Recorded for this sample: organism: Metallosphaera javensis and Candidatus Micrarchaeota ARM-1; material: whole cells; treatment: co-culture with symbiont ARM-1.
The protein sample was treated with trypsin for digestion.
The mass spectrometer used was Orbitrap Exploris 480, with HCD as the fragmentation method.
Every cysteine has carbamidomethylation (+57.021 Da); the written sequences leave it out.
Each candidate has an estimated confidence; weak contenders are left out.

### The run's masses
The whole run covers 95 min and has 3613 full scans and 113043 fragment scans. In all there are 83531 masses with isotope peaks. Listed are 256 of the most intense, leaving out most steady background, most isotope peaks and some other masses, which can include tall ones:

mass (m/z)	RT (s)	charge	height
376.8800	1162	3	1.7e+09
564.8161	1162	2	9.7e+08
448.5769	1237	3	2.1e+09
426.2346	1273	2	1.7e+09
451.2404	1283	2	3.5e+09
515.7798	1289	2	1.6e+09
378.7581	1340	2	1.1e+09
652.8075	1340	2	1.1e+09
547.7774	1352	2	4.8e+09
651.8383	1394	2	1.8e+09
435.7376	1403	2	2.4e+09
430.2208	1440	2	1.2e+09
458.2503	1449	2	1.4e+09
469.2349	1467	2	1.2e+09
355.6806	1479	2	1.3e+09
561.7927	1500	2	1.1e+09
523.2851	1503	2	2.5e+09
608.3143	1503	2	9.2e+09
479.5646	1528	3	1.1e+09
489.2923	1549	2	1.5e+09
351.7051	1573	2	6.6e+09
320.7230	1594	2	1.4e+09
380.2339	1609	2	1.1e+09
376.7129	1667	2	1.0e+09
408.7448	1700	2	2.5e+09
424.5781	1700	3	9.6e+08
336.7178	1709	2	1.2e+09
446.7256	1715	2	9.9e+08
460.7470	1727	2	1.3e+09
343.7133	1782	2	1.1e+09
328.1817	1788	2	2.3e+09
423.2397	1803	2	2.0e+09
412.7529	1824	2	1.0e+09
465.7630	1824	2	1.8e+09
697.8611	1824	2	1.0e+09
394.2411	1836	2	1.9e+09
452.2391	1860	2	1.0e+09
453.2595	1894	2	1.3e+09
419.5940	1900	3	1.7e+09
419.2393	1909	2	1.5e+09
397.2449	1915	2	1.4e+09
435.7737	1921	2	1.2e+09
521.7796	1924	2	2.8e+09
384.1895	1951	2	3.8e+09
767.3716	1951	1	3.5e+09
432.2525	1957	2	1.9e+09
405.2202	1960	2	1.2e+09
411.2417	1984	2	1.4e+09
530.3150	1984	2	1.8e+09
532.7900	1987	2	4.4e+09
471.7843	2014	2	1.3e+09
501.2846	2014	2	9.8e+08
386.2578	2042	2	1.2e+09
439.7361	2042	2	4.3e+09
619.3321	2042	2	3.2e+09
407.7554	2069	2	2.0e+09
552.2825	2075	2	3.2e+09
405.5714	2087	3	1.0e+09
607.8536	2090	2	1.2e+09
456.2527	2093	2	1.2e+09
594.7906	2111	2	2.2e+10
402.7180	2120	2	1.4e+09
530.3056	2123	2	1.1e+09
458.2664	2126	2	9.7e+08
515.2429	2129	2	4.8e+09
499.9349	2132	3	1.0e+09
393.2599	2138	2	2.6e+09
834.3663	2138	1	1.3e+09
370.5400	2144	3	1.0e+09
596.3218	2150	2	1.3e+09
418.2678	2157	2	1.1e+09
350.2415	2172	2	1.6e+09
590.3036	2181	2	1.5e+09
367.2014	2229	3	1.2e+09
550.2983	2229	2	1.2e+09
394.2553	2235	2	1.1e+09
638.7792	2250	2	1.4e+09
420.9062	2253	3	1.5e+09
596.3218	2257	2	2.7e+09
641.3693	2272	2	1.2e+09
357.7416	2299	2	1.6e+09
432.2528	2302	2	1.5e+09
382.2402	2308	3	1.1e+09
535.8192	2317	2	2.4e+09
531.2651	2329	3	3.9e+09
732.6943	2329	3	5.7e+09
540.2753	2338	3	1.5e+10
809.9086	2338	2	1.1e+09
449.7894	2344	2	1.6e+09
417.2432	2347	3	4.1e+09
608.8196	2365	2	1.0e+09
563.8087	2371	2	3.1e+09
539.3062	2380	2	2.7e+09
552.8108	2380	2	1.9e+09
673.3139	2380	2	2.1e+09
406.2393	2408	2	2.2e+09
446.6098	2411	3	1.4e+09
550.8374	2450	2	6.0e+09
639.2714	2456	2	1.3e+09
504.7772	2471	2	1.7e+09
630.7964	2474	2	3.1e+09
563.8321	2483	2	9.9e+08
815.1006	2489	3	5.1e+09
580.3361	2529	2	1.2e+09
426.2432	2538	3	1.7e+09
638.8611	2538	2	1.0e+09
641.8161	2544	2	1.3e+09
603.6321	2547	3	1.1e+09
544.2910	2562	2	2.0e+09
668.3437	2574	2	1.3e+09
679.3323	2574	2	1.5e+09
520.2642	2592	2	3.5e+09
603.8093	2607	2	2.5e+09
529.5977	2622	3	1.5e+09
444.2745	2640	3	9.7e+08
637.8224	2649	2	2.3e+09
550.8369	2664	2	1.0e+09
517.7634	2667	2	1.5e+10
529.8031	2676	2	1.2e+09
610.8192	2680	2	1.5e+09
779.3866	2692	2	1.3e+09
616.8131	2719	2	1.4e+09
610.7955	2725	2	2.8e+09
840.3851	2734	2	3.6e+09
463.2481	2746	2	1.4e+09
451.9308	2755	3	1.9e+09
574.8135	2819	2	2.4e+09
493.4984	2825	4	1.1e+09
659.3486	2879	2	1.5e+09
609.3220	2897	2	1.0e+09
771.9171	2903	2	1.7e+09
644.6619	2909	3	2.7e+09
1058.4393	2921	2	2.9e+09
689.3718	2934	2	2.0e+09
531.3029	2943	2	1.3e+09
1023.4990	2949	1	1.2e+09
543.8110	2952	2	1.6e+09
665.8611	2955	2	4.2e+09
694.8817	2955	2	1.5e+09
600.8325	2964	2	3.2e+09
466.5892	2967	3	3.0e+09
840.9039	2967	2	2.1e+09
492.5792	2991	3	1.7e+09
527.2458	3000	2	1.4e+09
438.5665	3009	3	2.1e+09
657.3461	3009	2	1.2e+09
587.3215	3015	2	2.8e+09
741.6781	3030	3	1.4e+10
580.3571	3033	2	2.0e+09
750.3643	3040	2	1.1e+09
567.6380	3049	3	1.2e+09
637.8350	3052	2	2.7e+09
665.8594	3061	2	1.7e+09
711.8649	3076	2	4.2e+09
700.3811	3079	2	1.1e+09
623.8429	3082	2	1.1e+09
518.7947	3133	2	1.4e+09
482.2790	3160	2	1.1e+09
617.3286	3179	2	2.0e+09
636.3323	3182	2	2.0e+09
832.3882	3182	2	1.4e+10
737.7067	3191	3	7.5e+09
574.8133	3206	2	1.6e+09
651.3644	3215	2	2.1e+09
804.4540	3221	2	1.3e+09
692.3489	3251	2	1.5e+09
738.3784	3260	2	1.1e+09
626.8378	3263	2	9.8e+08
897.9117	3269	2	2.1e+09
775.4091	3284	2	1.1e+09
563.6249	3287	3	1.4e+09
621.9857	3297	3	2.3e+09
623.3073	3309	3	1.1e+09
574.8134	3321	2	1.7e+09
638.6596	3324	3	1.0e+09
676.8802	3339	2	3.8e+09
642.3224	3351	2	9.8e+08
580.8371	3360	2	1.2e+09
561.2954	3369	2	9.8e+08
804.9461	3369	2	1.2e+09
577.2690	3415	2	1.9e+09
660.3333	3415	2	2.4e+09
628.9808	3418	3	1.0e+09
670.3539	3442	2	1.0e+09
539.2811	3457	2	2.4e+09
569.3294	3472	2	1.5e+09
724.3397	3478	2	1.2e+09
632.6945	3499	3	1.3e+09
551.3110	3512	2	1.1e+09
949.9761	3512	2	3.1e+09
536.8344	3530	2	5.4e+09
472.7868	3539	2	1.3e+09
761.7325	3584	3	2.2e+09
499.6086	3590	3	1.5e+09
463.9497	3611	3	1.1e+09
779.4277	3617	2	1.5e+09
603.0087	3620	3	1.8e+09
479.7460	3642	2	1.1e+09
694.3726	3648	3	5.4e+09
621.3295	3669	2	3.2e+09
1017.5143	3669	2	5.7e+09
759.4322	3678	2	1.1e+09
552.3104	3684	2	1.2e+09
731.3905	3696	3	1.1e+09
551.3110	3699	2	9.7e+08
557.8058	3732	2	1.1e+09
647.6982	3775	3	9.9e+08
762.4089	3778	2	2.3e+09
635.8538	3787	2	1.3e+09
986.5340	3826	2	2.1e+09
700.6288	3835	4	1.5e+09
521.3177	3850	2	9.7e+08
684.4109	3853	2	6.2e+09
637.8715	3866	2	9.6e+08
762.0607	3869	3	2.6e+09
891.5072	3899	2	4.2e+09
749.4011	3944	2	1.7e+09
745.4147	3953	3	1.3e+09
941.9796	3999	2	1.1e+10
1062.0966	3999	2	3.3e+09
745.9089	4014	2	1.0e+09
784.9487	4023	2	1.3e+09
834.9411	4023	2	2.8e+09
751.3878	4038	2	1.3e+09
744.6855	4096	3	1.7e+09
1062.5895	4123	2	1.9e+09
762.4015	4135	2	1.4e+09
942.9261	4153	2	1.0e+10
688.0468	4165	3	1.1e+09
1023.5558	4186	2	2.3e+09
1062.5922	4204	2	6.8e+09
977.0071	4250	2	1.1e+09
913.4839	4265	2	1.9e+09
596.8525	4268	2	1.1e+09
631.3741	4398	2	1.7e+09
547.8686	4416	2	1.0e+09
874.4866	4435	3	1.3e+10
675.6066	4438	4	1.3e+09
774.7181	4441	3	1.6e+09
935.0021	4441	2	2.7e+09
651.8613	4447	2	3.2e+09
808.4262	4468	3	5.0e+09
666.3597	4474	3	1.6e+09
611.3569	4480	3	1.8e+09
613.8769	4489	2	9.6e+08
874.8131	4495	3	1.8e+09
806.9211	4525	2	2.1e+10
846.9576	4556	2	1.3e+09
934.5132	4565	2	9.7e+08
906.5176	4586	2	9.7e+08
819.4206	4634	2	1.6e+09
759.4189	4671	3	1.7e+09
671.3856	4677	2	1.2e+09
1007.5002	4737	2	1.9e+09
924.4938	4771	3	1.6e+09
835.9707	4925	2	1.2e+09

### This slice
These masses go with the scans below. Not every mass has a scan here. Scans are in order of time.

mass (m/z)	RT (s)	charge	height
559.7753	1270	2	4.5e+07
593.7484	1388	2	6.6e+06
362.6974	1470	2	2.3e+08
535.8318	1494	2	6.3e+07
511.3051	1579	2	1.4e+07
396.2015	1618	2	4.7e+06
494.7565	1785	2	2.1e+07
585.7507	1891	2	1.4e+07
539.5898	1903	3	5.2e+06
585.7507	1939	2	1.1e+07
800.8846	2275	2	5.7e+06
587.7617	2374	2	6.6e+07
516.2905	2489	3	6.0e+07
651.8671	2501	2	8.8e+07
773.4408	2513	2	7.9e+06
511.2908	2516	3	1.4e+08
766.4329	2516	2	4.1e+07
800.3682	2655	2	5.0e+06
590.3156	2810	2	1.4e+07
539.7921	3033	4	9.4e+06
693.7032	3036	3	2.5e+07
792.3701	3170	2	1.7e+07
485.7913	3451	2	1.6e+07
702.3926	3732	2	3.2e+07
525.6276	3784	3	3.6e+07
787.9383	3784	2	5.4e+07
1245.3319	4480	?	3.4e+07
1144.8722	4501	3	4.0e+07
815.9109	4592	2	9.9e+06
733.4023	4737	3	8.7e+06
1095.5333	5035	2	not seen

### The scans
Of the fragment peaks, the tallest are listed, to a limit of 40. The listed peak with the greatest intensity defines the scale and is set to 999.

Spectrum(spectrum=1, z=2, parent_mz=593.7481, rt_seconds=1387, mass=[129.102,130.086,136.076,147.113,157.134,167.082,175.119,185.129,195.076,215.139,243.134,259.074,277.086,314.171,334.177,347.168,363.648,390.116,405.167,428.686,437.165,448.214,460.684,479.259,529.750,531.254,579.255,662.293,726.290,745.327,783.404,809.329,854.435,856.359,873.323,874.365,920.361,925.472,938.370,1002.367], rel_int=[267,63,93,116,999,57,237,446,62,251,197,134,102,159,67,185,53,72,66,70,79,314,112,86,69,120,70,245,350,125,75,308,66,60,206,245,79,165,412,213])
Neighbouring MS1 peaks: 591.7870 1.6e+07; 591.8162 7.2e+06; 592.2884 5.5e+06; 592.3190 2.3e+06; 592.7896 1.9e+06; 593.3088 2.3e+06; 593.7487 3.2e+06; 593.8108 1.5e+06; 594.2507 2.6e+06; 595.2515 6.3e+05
Candidate sequences: {"ALEM[Oxidation]M[Oxidation]MTGDR": 0.95}
Ions assigned:
y1: 175.12
y3: 347.17
y4: 448.21
y5: 579.26
y6: 726.29
y6++: 363.65
y7: 873.32
y7++: 437.17
y8: 1002.37
b2: 185.13
b3: 314.17
y6-CH4SO: 662.29
y7-CH4SO: 809.33
y7-CH4SO++: 405.17
y8-CH4SO: 938.37
a2: 157.13
LE-CO internal: 215.14
LE internal: 243.13
EM[Oxidation]-H2O internal: 259.07
EM[Oxidation] internal: 277.09

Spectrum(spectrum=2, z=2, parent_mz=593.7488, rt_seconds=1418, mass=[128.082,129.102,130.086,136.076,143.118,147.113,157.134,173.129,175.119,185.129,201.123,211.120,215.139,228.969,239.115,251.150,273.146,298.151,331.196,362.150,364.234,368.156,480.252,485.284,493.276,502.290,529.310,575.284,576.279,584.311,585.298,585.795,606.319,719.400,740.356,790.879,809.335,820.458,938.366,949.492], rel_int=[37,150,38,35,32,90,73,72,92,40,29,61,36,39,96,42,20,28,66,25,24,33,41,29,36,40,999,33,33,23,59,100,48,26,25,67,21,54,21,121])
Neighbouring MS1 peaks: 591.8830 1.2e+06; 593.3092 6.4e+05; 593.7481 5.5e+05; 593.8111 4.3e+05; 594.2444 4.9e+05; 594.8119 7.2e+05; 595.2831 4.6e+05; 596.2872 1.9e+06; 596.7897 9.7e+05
Candidate sequences: {"ALEM[Oxidation]M[Oxidation]MTGDR": 0.25, "ALEM[Oxidation]MM[Oxidation]TGDR": 0.20, "ALEMM[Oxidation]M[Oxidation]TGDR": 0.10}
Ions assigned for the first candidate:
y1: 175.12
b2: 185.13
y8-CH4SO: 938.37
a2: 157.13

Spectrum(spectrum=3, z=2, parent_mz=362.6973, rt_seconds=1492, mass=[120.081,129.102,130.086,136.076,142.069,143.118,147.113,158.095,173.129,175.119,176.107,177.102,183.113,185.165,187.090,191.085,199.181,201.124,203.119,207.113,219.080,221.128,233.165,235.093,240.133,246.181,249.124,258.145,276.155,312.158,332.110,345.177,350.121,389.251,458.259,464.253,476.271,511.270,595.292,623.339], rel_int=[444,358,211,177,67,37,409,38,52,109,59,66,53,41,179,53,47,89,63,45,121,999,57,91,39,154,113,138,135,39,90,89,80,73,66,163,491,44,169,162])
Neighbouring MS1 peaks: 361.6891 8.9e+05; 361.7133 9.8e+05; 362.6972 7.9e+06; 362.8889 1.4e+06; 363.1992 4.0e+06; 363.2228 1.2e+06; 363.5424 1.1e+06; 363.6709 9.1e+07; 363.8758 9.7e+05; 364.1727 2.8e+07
Candidate sequences: unidentified

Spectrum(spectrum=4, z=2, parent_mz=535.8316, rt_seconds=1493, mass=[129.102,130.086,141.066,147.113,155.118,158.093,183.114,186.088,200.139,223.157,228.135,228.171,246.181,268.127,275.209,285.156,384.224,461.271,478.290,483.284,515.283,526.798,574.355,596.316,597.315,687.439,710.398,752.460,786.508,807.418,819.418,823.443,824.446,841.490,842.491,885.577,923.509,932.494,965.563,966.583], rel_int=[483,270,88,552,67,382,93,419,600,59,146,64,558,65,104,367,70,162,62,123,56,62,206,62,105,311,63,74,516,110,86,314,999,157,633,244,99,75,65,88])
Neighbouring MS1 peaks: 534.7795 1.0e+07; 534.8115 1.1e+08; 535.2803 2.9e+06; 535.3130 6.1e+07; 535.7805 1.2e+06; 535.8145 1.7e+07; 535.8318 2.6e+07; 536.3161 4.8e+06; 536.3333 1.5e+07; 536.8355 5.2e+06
Candidate sequences: {"NAVVILGEKK": 0.99}
Ions assigned:
y1: 147.11
y2: 275.21
y4: 461.27
y5: 574.36
y6: 687.44
y7: 786.51
y8: 885.58
b2: 186.09
b3: 285.16
b4: 384.22
y1-H2O: 129.10
y1-NH3: 130.09
b3-NH3: 268.13
a2: 158.09

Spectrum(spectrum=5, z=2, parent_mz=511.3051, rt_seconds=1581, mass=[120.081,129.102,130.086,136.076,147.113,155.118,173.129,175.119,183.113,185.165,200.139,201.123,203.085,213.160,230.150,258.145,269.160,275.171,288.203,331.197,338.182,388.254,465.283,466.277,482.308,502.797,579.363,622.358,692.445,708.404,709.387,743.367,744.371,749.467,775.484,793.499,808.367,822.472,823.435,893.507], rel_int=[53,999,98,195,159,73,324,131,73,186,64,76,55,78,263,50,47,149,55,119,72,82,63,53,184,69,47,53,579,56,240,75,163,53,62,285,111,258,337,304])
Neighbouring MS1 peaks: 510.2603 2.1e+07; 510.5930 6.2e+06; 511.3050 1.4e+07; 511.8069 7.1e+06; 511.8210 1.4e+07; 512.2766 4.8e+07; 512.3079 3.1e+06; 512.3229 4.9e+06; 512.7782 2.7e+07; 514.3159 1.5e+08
Candidate sequences: {"KAISSFIGAK": 0.99}
Ions assigned:
y1: 147.11
y3: 275.17
y4: 388.25
y6: 622.36
y7: 709.39
y8: 822.47
y9: 893.51
b2: 200.14
y1-H2O: 129.10
y1-NH3: 130.09
y2-NH3: 201.12
y3-NH3: 258.15
b2-NH3: 183.11
prec-NH3++: 502.80
immonium F: 120.08

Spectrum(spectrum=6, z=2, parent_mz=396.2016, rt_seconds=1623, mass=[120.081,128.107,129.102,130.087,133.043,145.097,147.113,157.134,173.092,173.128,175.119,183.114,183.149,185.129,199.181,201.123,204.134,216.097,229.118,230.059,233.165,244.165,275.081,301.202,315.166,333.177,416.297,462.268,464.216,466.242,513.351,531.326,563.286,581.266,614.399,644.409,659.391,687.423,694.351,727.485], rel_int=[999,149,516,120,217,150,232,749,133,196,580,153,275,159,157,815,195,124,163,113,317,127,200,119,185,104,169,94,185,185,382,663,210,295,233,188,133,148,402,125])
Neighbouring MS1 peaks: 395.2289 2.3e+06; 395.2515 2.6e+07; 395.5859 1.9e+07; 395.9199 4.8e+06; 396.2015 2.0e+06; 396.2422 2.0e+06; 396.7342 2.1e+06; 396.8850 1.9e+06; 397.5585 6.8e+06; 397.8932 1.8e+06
Candidate sequences: {"DLVMEGK": 0.90}
Ions assigned:
y1: 147.11
y2: 204.13
y3: 333.18
y4: 464.22
y5: 563.29
b2: 229.12
y1-H2O: 129.10
y1-NH3: 130.09
y3-H2O: 315.17
a2: 201.12

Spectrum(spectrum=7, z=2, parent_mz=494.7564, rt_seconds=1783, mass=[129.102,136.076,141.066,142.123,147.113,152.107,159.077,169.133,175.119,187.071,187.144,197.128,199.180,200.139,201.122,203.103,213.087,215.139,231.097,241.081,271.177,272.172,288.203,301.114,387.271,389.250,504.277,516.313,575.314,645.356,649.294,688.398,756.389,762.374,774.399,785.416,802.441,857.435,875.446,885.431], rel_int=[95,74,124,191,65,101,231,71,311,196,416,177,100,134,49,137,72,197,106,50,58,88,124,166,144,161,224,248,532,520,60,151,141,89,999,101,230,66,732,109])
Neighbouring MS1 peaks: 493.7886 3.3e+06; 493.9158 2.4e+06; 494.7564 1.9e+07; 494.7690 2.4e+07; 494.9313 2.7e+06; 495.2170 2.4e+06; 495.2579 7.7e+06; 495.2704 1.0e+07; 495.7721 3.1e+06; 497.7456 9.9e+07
Candidate sequences: {"GENLADTIR": 0.99}
Ions assigned:
y1: 175.12
y2: 288.20
y3: 389.25
y4: 504.28
y5: 575.31
y6: 688.40
y7: 802.44
b2: 187.07
b3: 301.11
y2-NH3: 271.18
y7-NH3: 785.42
a2: 159.08

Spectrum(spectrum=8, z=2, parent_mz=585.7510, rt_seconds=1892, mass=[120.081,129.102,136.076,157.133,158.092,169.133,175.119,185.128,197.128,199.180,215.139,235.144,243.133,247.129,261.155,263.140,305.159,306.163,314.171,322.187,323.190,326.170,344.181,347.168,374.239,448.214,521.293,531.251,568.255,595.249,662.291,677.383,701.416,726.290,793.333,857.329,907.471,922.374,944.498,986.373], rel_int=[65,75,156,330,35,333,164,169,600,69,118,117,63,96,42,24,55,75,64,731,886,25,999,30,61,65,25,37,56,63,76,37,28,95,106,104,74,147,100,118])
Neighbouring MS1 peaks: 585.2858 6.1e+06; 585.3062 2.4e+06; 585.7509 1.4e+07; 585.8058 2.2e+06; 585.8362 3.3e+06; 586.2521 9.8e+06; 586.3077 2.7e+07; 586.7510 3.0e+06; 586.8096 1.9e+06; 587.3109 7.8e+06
Compared with scan 1, the neutral mass is about 15.99 Da lighter. The peaks in common include scan 1's b2, b3, y1, y3, y4 and y6. Shifted by that mass: that scan's y7 to 857.33, y8 to 986.37.
Candidate sequences: {"ALEMMM[Oxidation]TGDR": 0.95}
Ions assigned:
y1: 175.12
y3: 347.17
y4: 448.21
y5: 595.25
y6: 726.29
y7: 857.33
y8: 986.37
b2: 185.13
b3: 314.17
y1-NH3: 158.09
y5-CH4SO: 531.25
y6-CH4SO: 662.29
y7-CH4SO: 793.33
y8-CH4SO: 922.37
a2: 157.13

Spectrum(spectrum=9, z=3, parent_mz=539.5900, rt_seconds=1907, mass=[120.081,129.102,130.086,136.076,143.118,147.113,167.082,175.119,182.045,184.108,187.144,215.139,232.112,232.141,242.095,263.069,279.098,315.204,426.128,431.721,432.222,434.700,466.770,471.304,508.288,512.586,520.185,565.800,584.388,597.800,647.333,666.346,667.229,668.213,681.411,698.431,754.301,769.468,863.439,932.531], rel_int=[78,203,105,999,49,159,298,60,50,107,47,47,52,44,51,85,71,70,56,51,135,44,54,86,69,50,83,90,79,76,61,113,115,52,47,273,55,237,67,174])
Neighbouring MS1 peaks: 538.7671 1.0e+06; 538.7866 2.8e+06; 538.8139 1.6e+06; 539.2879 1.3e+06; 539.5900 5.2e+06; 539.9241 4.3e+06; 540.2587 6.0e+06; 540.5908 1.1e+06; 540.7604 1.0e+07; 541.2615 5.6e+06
Candidate sequences: {"QMYDM[Oxidation]YANLRPAK": 0.80, "QMYDM[Oxidation]YANIRPAK": 0.15}
Ions assigned for the first candidate:
y1: 147.11
y3: 315.20
y4: 471.30
y5: 584.39
y6: 698.43
y7: 769.47
y8: 932.53
y8++: 466.77
y10++: 597.80
y1-H2O: 129.10
y1-NH3: 130.09
y6-NH3: 681.41
y10-CH4SO++: 565.80
b2-H2O: 242.10
b4-H2O: 520.19
a2: 232.11
DM[Oxidation] internal: 263.07
YD internal: 279.10
immonium Y: 136.08

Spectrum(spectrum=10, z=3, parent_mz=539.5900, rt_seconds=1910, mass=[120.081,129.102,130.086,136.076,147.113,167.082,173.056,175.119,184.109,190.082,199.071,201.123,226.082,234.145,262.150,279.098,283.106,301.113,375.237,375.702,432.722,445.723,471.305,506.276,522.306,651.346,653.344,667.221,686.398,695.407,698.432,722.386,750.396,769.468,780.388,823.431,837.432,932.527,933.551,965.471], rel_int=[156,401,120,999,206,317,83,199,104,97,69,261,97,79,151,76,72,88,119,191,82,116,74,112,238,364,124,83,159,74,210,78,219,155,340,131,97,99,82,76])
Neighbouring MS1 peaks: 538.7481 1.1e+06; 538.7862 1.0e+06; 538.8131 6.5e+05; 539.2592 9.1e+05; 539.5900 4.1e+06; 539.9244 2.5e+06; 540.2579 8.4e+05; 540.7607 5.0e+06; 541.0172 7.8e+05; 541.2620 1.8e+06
Candidate sequences: {"QMYDM[Oxidation]YANLRPAK": 0.65, "QMYDM[Oxidation]YANIRPAK": 0.15, "QM[Oxidation]YDMYANIRPAK": 0.10}
Ions assigned for the first candidate:
y1: 147.11
y4: 471.31
y6: 698.43
y7: 769.47
y8: 932.53
y1-H2O: 129.10
y1-NH3: 130.09
y2-NH3: 201.12
b5-H2O: 667.22
immonium Y: 136.08

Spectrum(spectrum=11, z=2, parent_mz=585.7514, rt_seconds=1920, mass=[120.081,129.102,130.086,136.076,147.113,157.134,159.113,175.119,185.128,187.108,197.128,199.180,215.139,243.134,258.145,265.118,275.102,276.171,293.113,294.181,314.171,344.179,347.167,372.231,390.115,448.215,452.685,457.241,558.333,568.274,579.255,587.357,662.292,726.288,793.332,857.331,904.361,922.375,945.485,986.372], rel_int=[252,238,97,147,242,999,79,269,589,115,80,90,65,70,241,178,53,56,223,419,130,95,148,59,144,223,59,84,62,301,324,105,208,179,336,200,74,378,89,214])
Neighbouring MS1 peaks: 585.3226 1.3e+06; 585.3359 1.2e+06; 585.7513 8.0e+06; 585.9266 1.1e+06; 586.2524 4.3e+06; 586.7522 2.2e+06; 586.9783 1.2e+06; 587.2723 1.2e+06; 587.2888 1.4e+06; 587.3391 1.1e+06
The same precursor as scan 8 and at about the same time. A modification may sit on another residue here, which would move the fragments between the two sites. Shared peaks include scan 8's b2, b3, y1, y3, y4, y6, y7 and y8.
Candidate sequences: {"ALEMM[Oxidation]MTGDR": 0.95}
Ions assigned:
y1: 175.12
y3: 347.17
y4: 448.22
y5: 579.26
y6: 726.29
y7: 857.33
y8: 986.37
b2: 185.13
b3: 314.17
y6-CH4SO: 662.29
y7-CH4SO: 793.33
y8-CH4SO: 922.38
a2: 157.13
LE-CO internal: 215.14
LE internal: 243.13

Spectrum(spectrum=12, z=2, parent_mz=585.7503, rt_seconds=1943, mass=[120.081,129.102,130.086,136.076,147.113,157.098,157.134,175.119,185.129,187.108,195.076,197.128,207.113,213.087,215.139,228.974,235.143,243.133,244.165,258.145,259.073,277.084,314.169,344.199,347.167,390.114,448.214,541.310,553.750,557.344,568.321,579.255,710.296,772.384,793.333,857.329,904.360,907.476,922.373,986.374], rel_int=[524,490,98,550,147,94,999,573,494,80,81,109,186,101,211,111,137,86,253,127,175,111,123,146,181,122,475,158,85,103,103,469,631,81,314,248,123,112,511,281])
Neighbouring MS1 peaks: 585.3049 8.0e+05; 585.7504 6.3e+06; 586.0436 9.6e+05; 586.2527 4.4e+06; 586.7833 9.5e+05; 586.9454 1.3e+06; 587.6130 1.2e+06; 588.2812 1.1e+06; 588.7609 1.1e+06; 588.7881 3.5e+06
Same precursor as scan 8. A modification may sit on another residue here, which would move the fragments between the two sites. Shared peaks include scan 8's b2, b3, y1, y3, y4, y7 and y8.
Candidate sequences: {"ALEM[Oxidation]MMTGDR": 0.98}
Ions assigned:
y1: 175.12
y3: 347.17
y4: 448.21
y5: 579.26
y6: 710.30
y7: 857.33
y8: 986.37
b2: 185.13
b3: 314.17
y7-CH4SO: 793.33
y8-CH4SO: 922.37
a2: 157.13
prec-CH4SO++: 553.75
LE-CO internal: 215.14
LE internal: 243.13
EM[Oxidation]-H2O internal: 259.07
EM[Oxidation] internal: 277.08

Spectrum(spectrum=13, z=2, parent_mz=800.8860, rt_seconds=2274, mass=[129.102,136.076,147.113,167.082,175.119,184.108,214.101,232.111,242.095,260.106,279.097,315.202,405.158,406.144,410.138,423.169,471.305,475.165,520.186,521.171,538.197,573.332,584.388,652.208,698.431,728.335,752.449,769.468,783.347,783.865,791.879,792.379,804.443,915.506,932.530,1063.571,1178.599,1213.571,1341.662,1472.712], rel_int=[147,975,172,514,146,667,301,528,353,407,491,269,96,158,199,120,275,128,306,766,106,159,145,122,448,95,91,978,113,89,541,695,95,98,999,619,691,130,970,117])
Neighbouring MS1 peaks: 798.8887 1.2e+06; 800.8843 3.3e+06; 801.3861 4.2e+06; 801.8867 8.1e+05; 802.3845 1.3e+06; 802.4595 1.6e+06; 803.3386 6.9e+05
Candidate sequences: {"QMYDMYANLRPAK": 0.80, "QMYDMYANIRPAK": 0.15}
Ions assigned for the first candidate:
y1: 147.11
y3: 315.20
y4: 471.31
y5: 584.39
y6: 698.43
y7: 769.47
y8: 932.53
y9: 1063.57
y10: 1178.60
y11: 1341.66
y12: 1472.71
b2: 260.11
b3: 423.17
b4: 538.20
y1-H2O: 129.10
y7-NH3: 752.45
y8-NH3: 915.51
y12-NH3++: 728.34
b2-H2O: 242.10
b3-H2O: 405.16
b3-NH3: 406.14
b4-H2O: 520.19
b4-NH3: 521.17
b5-NH3: 652.21
a2: 232.11
prec-H2O++: 791.88
YD internal: 279.10
MYD internal: 410.14
immonium Y: 136.08
prec-H2O++ iso1: 792.38

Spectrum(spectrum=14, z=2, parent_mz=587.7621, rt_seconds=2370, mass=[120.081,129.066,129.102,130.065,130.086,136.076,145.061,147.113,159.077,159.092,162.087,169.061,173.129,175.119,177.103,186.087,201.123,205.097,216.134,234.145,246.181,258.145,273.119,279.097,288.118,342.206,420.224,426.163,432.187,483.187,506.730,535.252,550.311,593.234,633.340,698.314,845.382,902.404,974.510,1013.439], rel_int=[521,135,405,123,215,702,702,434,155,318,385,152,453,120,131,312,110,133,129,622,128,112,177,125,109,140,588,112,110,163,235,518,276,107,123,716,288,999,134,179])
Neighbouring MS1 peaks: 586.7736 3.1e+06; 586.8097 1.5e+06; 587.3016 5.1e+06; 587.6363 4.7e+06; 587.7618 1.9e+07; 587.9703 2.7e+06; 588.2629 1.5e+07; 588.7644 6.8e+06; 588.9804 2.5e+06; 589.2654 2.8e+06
Candidate sequences: {"SGQGFYDWSK": 0.99}
Ions assigned:
y1: 147.11
y2: 234.15
y3: 420.22
y4: 535.25
y5: 698.31
y6: 845.38
y7: 902.40
b2: 145.06
b3: 273.12
y1-H2O: 129.10
y1-NH3: 130.09
y2-H2O: 216.13
y8-NH3: 1013.44
y8-H2O++: 506.73
GF-CO internal: 177.10
GQ internal: 186.09
GF internal: 205.10
YD internal: 279.10
FYD internal: 426.16
GFYD internal: 483.19
immonium F: 120.08
immonium Y: 136.08
immonium W: 159.09

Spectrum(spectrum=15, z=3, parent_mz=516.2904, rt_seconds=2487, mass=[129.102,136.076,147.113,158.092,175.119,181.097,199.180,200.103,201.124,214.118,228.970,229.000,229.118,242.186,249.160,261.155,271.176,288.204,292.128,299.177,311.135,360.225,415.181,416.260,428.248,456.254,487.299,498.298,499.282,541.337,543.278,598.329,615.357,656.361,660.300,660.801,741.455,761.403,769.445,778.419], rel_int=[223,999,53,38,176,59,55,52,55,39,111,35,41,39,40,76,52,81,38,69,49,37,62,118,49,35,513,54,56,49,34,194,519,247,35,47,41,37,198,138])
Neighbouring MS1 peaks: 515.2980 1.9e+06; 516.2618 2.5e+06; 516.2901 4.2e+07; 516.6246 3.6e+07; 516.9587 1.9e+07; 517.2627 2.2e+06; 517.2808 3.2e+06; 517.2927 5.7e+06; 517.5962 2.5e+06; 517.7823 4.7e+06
Candidate sequences: {"LKGEIDLYQAQLR": 0.99}
Ions assigned:
y1: 175.12
y2: 288.20
y3: 416.26
y4: 487.30
y5: 615.36
y6: 778.42
b2: 242.19
b4: 428.25
b5: 541.34
b6: 656.36
b7: 769.45
y1-NH3: 158.09
y2-NH3: 271.18
y5-NH3: 598.33
y6-NH3: 761.40
a7: 741.46
QA internal: 200.10
ID-CO internal: 201.12
ID internal: 229.12
YQ internal: 292.13
GEID internal: 415.18
immonium Y: 136.08

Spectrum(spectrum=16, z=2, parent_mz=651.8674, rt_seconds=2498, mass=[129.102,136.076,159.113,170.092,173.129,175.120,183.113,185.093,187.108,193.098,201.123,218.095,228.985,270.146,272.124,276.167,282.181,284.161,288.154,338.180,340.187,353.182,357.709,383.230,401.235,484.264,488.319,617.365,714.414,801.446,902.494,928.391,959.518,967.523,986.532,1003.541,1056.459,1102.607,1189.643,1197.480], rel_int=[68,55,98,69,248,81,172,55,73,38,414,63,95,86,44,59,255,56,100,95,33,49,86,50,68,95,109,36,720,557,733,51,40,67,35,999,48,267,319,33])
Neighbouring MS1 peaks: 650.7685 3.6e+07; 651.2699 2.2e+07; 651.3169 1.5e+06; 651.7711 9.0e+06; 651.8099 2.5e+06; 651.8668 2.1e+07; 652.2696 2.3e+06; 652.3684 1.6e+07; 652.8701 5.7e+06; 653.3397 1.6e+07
Candidate sequences: {"ISVTTSPELVTR": 0.99}
Ions assigned:
y1: 175.12
y2: 276.17
y4: 488.32
y5: 617.37
y6: 714.41
y6++: 357.71
y7: 801.45
y8: 902.49
y9: 1003.54
y10: 1102.61
y11: 1189.64
b2: 201.12
b4: 401.24
b2-H2O: 183.11
b3-H2O: 282.18
b4-H2O: 383.23
a2: 173.13
SV-CO internal: 159.11
SP internal: 185.09
SV internal: 187.11
SVT-H2O internal: 270.15
SVT internal: 288.15
PEL internal: 340.19

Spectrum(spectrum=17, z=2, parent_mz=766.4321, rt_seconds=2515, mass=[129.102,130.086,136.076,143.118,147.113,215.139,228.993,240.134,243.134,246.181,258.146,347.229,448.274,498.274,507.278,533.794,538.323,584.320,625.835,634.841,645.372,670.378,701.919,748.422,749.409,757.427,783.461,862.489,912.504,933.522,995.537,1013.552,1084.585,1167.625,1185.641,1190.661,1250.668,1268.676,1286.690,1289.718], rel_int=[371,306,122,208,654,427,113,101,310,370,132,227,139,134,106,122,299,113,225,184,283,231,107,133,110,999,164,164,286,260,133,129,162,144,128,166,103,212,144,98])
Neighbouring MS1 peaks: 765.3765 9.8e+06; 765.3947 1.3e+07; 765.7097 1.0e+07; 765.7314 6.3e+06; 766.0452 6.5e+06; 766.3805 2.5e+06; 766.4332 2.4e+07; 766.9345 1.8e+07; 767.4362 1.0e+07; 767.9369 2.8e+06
Candidate sequences: {"EIVDK[Methyl]ALETATTVK": 0.85, "EIVD[Methyl]KALETATTVK": 0.05}
Ions assigned for the first candidate:
y1: 147.11
y2: 246.18
y3: 347.23
y4: 448.27
y7: 749.41
y8: 862.49
y9: 933.52
y10++: 538.32
y11: 1190.66
y12: 1289.72
y12++: 645.37
y13++: 701.92
b2: 243.13
b6: 670.38
b7: 783.46
b8: 912.50
b9: 1013.55
b9++: 507.28
b10: 1084.59
b11: 1185.64
b12: 1286.69
y1-H2O: 129.10
y1-NH3: 130.09
b9-H2O: 995.54
b9-H2O++: 498.27
b10-H2O++: 533.79
b11-H2O: 1167.63
b11-H2O++: 584.32
b12-H2O: 1268.68
b12-H2O++: 634.84
a2: 215.14
prec-H2O++: 757.43
DK[Methyl] internal: 258.15

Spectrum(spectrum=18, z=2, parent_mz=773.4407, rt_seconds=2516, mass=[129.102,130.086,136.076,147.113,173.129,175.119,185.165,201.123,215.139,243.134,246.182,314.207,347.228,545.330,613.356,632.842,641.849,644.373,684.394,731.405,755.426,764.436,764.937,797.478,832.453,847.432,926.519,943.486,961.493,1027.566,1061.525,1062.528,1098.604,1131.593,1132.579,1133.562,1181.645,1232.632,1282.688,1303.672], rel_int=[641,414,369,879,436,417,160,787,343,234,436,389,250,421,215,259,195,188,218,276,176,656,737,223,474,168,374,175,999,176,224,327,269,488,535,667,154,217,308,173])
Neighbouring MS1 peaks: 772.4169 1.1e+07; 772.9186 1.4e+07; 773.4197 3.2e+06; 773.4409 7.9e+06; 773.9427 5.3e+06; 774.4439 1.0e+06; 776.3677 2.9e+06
Candidate sequences: unidentified

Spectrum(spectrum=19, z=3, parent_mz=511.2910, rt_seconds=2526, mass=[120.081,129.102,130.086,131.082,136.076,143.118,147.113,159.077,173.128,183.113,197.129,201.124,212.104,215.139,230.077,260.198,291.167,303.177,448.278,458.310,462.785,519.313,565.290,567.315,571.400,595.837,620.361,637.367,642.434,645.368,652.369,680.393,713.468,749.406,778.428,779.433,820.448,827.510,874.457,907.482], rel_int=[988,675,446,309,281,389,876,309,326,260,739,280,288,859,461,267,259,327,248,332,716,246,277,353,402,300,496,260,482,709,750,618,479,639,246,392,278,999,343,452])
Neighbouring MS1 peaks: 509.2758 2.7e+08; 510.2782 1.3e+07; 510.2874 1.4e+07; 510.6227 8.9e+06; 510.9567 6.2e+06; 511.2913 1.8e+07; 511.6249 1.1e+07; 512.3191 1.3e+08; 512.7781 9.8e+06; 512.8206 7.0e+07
Same neutral mass as scan 17, at another charge and at about the same time. Shared peaks include that scan's y1, y4, y7 and y12++.
Candidate sequences: {"EIVDK[Methyl]ALETATTVK": 0.50, "EIVD[Methyl]KALETATTVK": 0.35}
Ions assigned for the first candidate:
y1: 147.11
y4: 448.28
y5: 519.31
y6: 620.36
y7: 749.41
y11++: 595.84
y12++: 645.37
y1-H2O: 129.10
y1-NH3: 130.09
b5-H2O++: 291.17
b6-H2O: 652.37
a2: 215.14

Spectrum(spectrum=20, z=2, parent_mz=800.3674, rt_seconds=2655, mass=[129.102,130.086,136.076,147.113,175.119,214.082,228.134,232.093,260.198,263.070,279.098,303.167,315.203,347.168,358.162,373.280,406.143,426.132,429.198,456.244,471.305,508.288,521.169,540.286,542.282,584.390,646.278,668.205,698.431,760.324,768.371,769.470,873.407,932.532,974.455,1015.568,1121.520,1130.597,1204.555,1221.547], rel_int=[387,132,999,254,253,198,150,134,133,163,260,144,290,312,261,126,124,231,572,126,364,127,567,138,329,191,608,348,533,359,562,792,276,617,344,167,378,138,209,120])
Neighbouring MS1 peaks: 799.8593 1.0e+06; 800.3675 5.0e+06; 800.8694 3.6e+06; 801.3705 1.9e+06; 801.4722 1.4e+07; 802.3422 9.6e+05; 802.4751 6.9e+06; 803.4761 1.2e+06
Candidate sequences: {"[Gln->pyro-Glu]-QMYDM[Oxidation]YANLRPAK": 0.80, "[Gln->pyro-Glu]-QMYDM[Oxidation]YANIRPAK": 0.15}
Ions assigned for the first candidate:
y1: 147.11
y3: 315.20
y4: 471.31
y5: 584.39
y6: 698.43
y7: 769.47
y8: 932.53
y9++: 540.29
b3: 406.14
b4: 521.17
b5: 668.21
y1-H2O: 129.10
y1-NH3: 130.09
y9-CH4SO: 1015.57
y9-CH4SO++: 508.29
y10-CH4SO: 1130.60
prec-CH4SO++: 768.37
NL internal: 228.13
DM[Oxidation] internal: 263.07
YD internal: 279.10
YDM[Oxidation] internal: 426.13
immonium Y: 136.08

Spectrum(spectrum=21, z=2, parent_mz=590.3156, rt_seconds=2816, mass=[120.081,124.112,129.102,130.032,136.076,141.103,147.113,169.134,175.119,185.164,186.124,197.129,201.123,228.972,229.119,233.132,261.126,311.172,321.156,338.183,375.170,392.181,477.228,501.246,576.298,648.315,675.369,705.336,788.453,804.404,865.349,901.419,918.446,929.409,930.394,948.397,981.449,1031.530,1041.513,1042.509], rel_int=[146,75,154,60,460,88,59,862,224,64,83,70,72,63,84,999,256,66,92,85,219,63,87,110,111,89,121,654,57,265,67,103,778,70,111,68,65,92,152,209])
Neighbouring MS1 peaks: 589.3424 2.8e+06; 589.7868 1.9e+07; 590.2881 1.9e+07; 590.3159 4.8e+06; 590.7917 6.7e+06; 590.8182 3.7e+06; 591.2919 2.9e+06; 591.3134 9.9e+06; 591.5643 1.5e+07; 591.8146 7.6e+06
Candidate sequences: {"LDYLVVGTGDK": 0.95}
Ions assigned:
y1: 147.11
y5: 477.23
y6: 576.30
y7: 675.37
y7++: 338.18
y8: 788.45
b2: 229.12
b3: 392.18
y1-H2O: 129.10
a2: 201.12
immonium Y: 136.08

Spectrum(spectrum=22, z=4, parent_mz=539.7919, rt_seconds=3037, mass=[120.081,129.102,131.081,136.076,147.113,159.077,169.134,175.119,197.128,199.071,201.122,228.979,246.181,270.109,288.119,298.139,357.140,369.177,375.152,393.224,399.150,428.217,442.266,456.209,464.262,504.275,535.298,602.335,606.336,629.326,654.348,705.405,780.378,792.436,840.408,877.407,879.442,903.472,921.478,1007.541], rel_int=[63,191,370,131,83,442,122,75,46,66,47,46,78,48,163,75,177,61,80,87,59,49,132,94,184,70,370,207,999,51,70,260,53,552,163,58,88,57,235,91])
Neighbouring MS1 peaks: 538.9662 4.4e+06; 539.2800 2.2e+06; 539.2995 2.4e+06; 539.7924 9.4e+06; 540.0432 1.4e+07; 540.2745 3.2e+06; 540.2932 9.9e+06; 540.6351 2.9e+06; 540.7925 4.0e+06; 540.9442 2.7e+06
Candidate sequences: {"KEIAPDADIPVKVEEFEVK": 0.99}
Ions assigned:
y1: 147.11
y2: 246.18
y6: 780.38
y7: 879.44
y8: 1007.54
y8++: 504.28
y10++: 602.34
b4: 442.27
b6: 654.35
b8: 840.41
y1-H2O: 129.10
PDAD internal: 399.15
immonium F: 120.08

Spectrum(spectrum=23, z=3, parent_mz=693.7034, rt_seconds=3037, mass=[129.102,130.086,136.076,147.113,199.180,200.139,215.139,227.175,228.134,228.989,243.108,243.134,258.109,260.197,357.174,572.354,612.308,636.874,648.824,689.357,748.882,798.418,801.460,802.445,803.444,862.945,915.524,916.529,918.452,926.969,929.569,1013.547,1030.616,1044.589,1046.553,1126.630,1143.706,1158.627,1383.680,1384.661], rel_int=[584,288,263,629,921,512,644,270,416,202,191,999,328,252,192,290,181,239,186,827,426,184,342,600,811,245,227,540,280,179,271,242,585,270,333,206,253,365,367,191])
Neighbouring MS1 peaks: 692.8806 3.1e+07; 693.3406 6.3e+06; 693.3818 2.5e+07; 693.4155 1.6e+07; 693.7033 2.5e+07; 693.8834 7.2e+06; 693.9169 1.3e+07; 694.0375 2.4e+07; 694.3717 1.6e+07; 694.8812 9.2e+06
Candidate sequences: {"LLQEVISSYSDKDIQAAAK": 0.90}
Ions assigned:
y1: 147.11
y10: 1046.55
y12++: 648.82
y13: 1383.68
y14++: 748.88
y15++: 798.42
y16++: 862.95
y17++: 926.97
b2: 227.18
y1-H2O: 129.10
y1-NH3: 130.09
y2-H2O: 200.14
y17-NH3++: 918.45
a2: 199.18
QEV internal: 357.17
immonium Y: 136.08

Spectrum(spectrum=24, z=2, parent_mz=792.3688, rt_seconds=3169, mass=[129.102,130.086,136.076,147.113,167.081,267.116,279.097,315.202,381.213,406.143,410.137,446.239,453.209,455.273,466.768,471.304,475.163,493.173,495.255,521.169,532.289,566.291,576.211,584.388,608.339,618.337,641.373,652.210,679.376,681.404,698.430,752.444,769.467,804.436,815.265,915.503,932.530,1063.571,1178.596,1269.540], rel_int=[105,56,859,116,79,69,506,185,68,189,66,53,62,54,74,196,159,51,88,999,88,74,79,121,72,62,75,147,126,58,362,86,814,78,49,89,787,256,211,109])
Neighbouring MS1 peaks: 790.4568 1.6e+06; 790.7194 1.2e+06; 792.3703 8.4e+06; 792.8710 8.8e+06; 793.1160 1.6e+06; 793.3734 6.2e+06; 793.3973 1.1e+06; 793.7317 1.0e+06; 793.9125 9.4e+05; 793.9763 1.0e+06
Candidate sequences: {"[Gln->pyro-Glu]-QMYDMYANLRPAK": 0.80, "[Gln->pyro-Glu]-QMYDMYANIRPAK": 0.15}
Ions assigned for the first candidate:
y1: 147.11
y3: 315.20
y4: 471.30
y5: 584.39
y6: 698.43
y7: 769.47
y8: 932.53
y8++: 466.77
y9: 1063.57
y9++: 532.29
y10: 1178.60
b3: 406.14
b4: 521.17
b5: 652.21
b10: 1269.54
y1-H2O: 129.10
y1-NH3: 130.09
y6-NH3: 681.40
y7-NH3: 752.44
y8-NH3: 915.50
a4: 493.17
YD internal: 279.10
MYD internal: 410.14
ANLR internal: 455.27
immonium Y: 136.08

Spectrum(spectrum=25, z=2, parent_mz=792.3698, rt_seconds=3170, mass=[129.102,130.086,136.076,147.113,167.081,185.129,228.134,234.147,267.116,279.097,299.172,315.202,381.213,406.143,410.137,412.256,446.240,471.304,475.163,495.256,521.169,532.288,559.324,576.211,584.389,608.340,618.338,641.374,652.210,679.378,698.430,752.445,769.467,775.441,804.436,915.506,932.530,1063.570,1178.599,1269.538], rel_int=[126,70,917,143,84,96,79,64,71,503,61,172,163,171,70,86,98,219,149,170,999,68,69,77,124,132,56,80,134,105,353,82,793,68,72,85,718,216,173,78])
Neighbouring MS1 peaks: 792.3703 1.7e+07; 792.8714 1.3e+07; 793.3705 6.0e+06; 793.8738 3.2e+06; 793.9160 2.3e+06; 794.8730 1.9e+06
Candidate sequences: {"[Gln->pyro-Glu]-QMYDMYANLRPAK": 0.80, "[Gln->pyro-Glu]-QMYDMYANIRPAK": 0.15}
Ions assigned for the first candidate:
y1: 147.11
y3: 315.20
y4: 471.30
y5: 584.39
y6: 698.43
y7: 769.47
y8: 932.53
y9: 1063.57
y9++: 532.29
y10: 1178.60
b3: 406.14
b4: 521.17
b5: 652.21
b10: 1269.54
y1-H2O: 129.10
y1-NH3: 130.09
y7-NH3: 752.45
y8-NH3: 915.51
NL internal: 228.13
YD internal: 279.10
ANL internal: 299.17
MYD internal: 410.14
immonium Y: 136.08

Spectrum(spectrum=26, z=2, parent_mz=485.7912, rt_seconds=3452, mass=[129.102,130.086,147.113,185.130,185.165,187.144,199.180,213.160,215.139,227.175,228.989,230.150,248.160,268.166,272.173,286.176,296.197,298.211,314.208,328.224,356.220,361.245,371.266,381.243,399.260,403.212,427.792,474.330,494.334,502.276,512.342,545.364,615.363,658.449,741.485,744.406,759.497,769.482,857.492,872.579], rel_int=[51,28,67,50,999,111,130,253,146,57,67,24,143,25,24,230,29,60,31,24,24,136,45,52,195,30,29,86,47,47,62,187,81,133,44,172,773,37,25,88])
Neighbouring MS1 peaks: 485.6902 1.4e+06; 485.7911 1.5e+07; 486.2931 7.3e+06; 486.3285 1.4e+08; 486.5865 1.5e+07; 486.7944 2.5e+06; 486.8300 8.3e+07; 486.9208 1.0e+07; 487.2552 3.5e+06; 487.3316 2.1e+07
Candidate sequences: {"LLELVMPR": 0.90}
Ions assigned:
y2: 272.17
y3: 403.21
y4: 502.28
y5: 615.36
y6: 744.41
y7: 857.49
b2: 227.18
b3: 356.22
a2: 199.18
a3: 328.22

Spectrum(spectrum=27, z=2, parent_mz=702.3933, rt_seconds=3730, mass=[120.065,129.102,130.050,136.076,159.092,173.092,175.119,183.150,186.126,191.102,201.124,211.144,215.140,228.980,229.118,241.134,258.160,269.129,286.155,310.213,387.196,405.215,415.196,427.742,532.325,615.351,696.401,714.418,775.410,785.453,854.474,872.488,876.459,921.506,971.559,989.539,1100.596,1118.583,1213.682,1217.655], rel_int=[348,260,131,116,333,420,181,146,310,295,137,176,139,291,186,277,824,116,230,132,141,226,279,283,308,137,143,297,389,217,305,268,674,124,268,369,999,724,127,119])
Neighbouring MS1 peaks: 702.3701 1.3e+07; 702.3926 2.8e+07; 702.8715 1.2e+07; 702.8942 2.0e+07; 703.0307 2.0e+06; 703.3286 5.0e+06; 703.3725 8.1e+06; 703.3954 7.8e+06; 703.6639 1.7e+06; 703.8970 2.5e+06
Candidate sequences: {"KFEPLVASVELAT": 0.99}
Ions assigned:
y1: 120.07
y2: 191.10
b3: 405.22
b5: 615.35
b6: 714.42
b7: 785.45
b8: 872.49
b9: 971.56
b10: 1100.60
b11: 1213.68
y2-H2O: 173.09
b2-H2O: 258.16
b6-H2O: 696.40
b8-H2O: 854.47
b8-H2O++: 427.74
PL-CO internal: 183.15
VE-CO internal: 201.12
PL internal: 211.14
VE internal: 229.12
PLV internal: 310.21

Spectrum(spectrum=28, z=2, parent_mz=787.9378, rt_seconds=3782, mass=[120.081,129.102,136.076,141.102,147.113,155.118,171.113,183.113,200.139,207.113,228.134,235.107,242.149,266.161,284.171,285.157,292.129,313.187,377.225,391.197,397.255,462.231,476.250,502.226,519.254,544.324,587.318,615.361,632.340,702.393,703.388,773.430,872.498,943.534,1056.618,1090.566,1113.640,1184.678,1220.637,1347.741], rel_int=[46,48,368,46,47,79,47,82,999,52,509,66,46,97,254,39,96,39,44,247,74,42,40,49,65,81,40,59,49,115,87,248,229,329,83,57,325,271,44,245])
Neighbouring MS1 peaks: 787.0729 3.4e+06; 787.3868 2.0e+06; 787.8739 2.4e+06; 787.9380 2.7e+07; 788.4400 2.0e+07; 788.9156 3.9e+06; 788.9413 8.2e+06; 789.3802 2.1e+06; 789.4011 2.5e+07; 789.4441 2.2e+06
Candidate sequences: {"NIYAGLAVASAFIHK": 0.99}
Ions assigned:
y1: 147.11
y2: 284.17
y3: 397.26
y4: 544.32
y5: 615.36
y6: 702.39
y7: 773.43
y8: 872.50
y9: 943.53
y10: 1056.62
y11: 1113.64
y12: 1184.68
y13: 1347.74
b2: 228.13
b3: 391.20
b4: 462.23
b5: 519.25
b6: 632.34
y1-H2O: 129.10
y2-H2O: 266.16
b5-NH3: 502.23
a2: 200.14
GL internal: 171.11
YA-CO internal: 207.11
YA internal: 235.11
AGL internal: 242.15
YAG internal: 292.13
AGLA internal: 313.19
immonium F: 120.08
immonium Y: 136.08

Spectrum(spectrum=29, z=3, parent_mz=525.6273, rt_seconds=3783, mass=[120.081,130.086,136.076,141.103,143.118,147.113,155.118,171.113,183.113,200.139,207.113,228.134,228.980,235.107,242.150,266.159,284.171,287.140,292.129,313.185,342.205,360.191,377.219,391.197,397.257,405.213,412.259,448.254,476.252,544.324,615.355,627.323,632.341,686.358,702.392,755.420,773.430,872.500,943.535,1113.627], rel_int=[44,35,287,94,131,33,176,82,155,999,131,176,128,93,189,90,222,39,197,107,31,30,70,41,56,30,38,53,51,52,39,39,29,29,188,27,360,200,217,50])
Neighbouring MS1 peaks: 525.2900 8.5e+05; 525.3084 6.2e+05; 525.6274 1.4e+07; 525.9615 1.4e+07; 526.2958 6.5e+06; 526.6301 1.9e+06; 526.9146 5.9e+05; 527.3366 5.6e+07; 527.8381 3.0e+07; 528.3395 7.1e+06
Same neutral mass as scan 28, at another charge and at about the same time. Recurring here: that scan's y2, y3, y4, y5, y6, y7, y8 and y9.
Candidate sequences: {"NIYAGLAVASAFIHK": 0.99}
Ions assigned:
y1: 147.11
y2: 284.17
y3: 397.26
y4: 544.32
y5: 615.36
y6: 702.39
y7: 773.43
y8: 872.50
y9: 943.54
b2: 228.13
b3: 391.20
b6: 632.34
y1-NH3: 130.09
y2-H2O: 266.16
y7-H2O: 755.42
a2: 200.14
GL-CO internal: 143.12
GL internal: 171.11
YA-CO internal: 207.11
YA internal: 235.11
AGL internal: 242.15
YAG internal: 292.13
AGLA internal: 313.19
IYAG internal: 405.21
immonium F: 120.08
immonium Y: 136.08

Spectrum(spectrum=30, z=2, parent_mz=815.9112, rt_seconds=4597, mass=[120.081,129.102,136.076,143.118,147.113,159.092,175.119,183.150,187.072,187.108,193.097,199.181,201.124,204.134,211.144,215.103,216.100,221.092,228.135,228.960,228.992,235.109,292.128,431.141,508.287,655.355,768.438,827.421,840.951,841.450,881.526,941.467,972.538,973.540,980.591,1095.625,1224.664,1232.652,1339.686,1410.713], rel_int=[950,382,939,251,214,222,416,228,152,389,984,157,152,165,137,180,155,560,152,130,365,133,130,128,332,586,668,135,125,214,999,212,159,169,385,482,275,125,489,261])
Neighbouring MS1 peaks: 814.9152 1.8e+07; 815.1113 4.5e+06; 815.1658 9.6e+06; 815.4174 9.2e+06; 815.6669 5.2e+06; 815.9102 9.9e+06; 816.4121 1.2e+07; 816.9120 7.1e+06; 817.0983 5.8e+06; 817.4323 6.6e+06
Candidate sequences: {"GYADEDVLLFSVFR": 0.99}
Ions assigned:
y1: 175.12
y4: 508.29
y5: 655.36
y6: 768.44
y7: 881.53
y8: 980.59
y9: 1095.63
y10: 1224.66
y11: 1339.69
y12: 1410.71
b2: 221.09
b3: 292.13
a2: 193.10
AD internal: 187.07
SV internal: 187.11
DV internal: 215.10
YA internal: 235.11
ADED internal: 431.14
immonium F: 120.08
immonium Y: 136.08

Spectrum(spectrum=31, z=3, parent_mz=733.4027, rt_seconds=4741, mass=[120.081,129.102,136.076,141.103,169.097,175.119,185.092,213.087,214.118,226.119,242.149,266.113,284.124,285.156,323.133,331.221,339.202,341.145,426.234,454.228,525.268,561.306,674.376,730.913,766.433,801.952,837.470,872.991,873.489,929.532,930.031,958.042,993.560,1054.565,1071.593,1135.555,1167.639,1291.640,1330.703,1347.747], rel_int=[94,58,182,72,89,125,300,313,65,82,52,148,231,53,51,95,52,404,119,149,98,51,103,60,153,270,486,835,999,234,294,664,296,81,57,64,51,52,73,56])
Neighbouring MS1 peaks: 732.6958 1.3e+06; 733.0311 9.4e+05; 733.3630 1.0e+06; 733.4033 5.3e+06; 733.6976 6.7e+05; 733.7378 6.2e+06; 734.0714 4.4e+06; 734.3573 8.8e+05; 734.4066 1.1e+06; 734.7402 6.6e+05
Candidate sequences: {"DPAGLAAAAIYIAALLNEERR": 0.99}
Ions assigned:
y1: 175.12
y2: 331.22
y9: 1071.59
y11: 1347.75
y11++: 674.38
y12++: 730.91
y13++: 766.43
y14++: 801.95
y15++: 837.47
y16++: 872.99
y18++: 958.04
y19++: 993.56
b2: 213.09
b3: 284.12
b4: 341.15
b5: 454.23
b6: 525.27
y9-NH3: 1054.57
y10-NH3: 1167.64
y11-NH3: 1330.70
b3-H2O: 266.11
b4-H2O: 323.13
a2: 185.09
a5: 426.23
PA-CO internal: 141.10
PA internal: 169.10
AAA internal: 214.12
PAG internal: 226.12
AGL internal: 242.15
AAAA internal: 285.16
PAGL internal: 339.20
immonium Y: 136.08
y16++ iso1: 873.49

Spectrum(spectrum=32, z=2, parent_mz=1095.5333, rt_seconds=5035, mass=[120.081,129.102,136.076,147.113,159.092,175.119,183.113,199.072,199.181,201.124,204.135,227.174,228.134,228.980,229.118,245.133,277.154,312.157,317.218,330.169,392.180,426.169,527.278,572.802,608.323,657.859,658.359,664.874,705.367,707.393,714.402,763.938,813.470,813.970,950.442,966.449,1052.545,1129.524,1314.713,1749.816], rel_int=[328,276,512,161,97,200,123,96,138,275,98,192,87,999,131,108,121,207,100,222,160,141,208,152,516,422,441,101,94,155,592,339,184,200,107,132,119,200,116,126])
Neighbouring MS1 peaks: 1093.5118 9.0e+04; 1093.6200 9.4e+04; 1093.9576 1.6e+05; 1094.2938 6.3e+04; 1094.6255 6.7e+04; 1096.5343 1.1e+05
Candidate sequences: unassigned

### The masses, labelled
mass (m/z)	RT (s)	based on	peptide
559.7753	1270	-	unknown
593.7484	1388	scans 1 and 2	ALEM[Oxidation]M[Oxidation]MTGDR
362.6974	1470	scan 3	unknown
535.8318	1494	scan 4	NAVVILGEKK
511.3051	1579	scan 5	KAISSFIGAK
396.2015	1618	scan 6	DLVMEGK
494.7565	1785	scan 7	GENLADTIR
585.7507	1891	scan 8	ALEMMM[Oxidation]TGDR
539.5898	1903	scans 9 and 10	QMYDM[Oxidation]YANLRPAK (I or L uncertain)
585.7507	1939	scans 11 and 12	ALEM[Oxidation]MMTGDR
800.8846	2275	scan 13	QMYDMYANLRPAK (I or L uncertain)
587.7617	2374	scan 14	SGQGFYDWSK
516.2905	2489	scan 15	LKGEIDLYQAQLR
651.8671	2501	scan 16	ISVTTSPELVTR
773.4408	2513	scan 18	unknown
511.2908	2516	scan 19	EIVDK[Methyl]ALETATTVK (site uncertain)
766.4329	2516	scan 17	EIVDK[Methyl]ALETATTVK (site uncertain)
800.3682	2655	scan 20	[Gln->pyro-Glu]-QMYDM[Oxidation]YANLRPAK (I or L uncertain)
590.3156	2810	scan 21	LDYLVVGTGDK
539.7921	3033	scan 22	KEIAPDADIPVKVEEFEVK
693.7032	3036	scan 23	LLQEVISSYSDKDIQAAAK
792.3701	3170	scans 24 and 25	[Gln->pyro-Glu]-QMYDMYANLRPAK (I or L uncertain)
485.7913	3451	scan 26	LLELVMPR
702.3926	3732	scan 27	KFEPLVASVELAT
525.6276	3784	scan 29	NIYAGLAVASAFIHK
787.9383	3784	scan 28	NIYAGLAVASAFIHK
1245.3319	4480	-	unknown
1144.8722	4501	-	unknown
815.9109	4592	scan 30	GYADEDVLLFSVFR
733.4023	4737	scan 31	DPAGLAAAAIYIAALLNEERR
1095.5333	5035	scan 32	unknown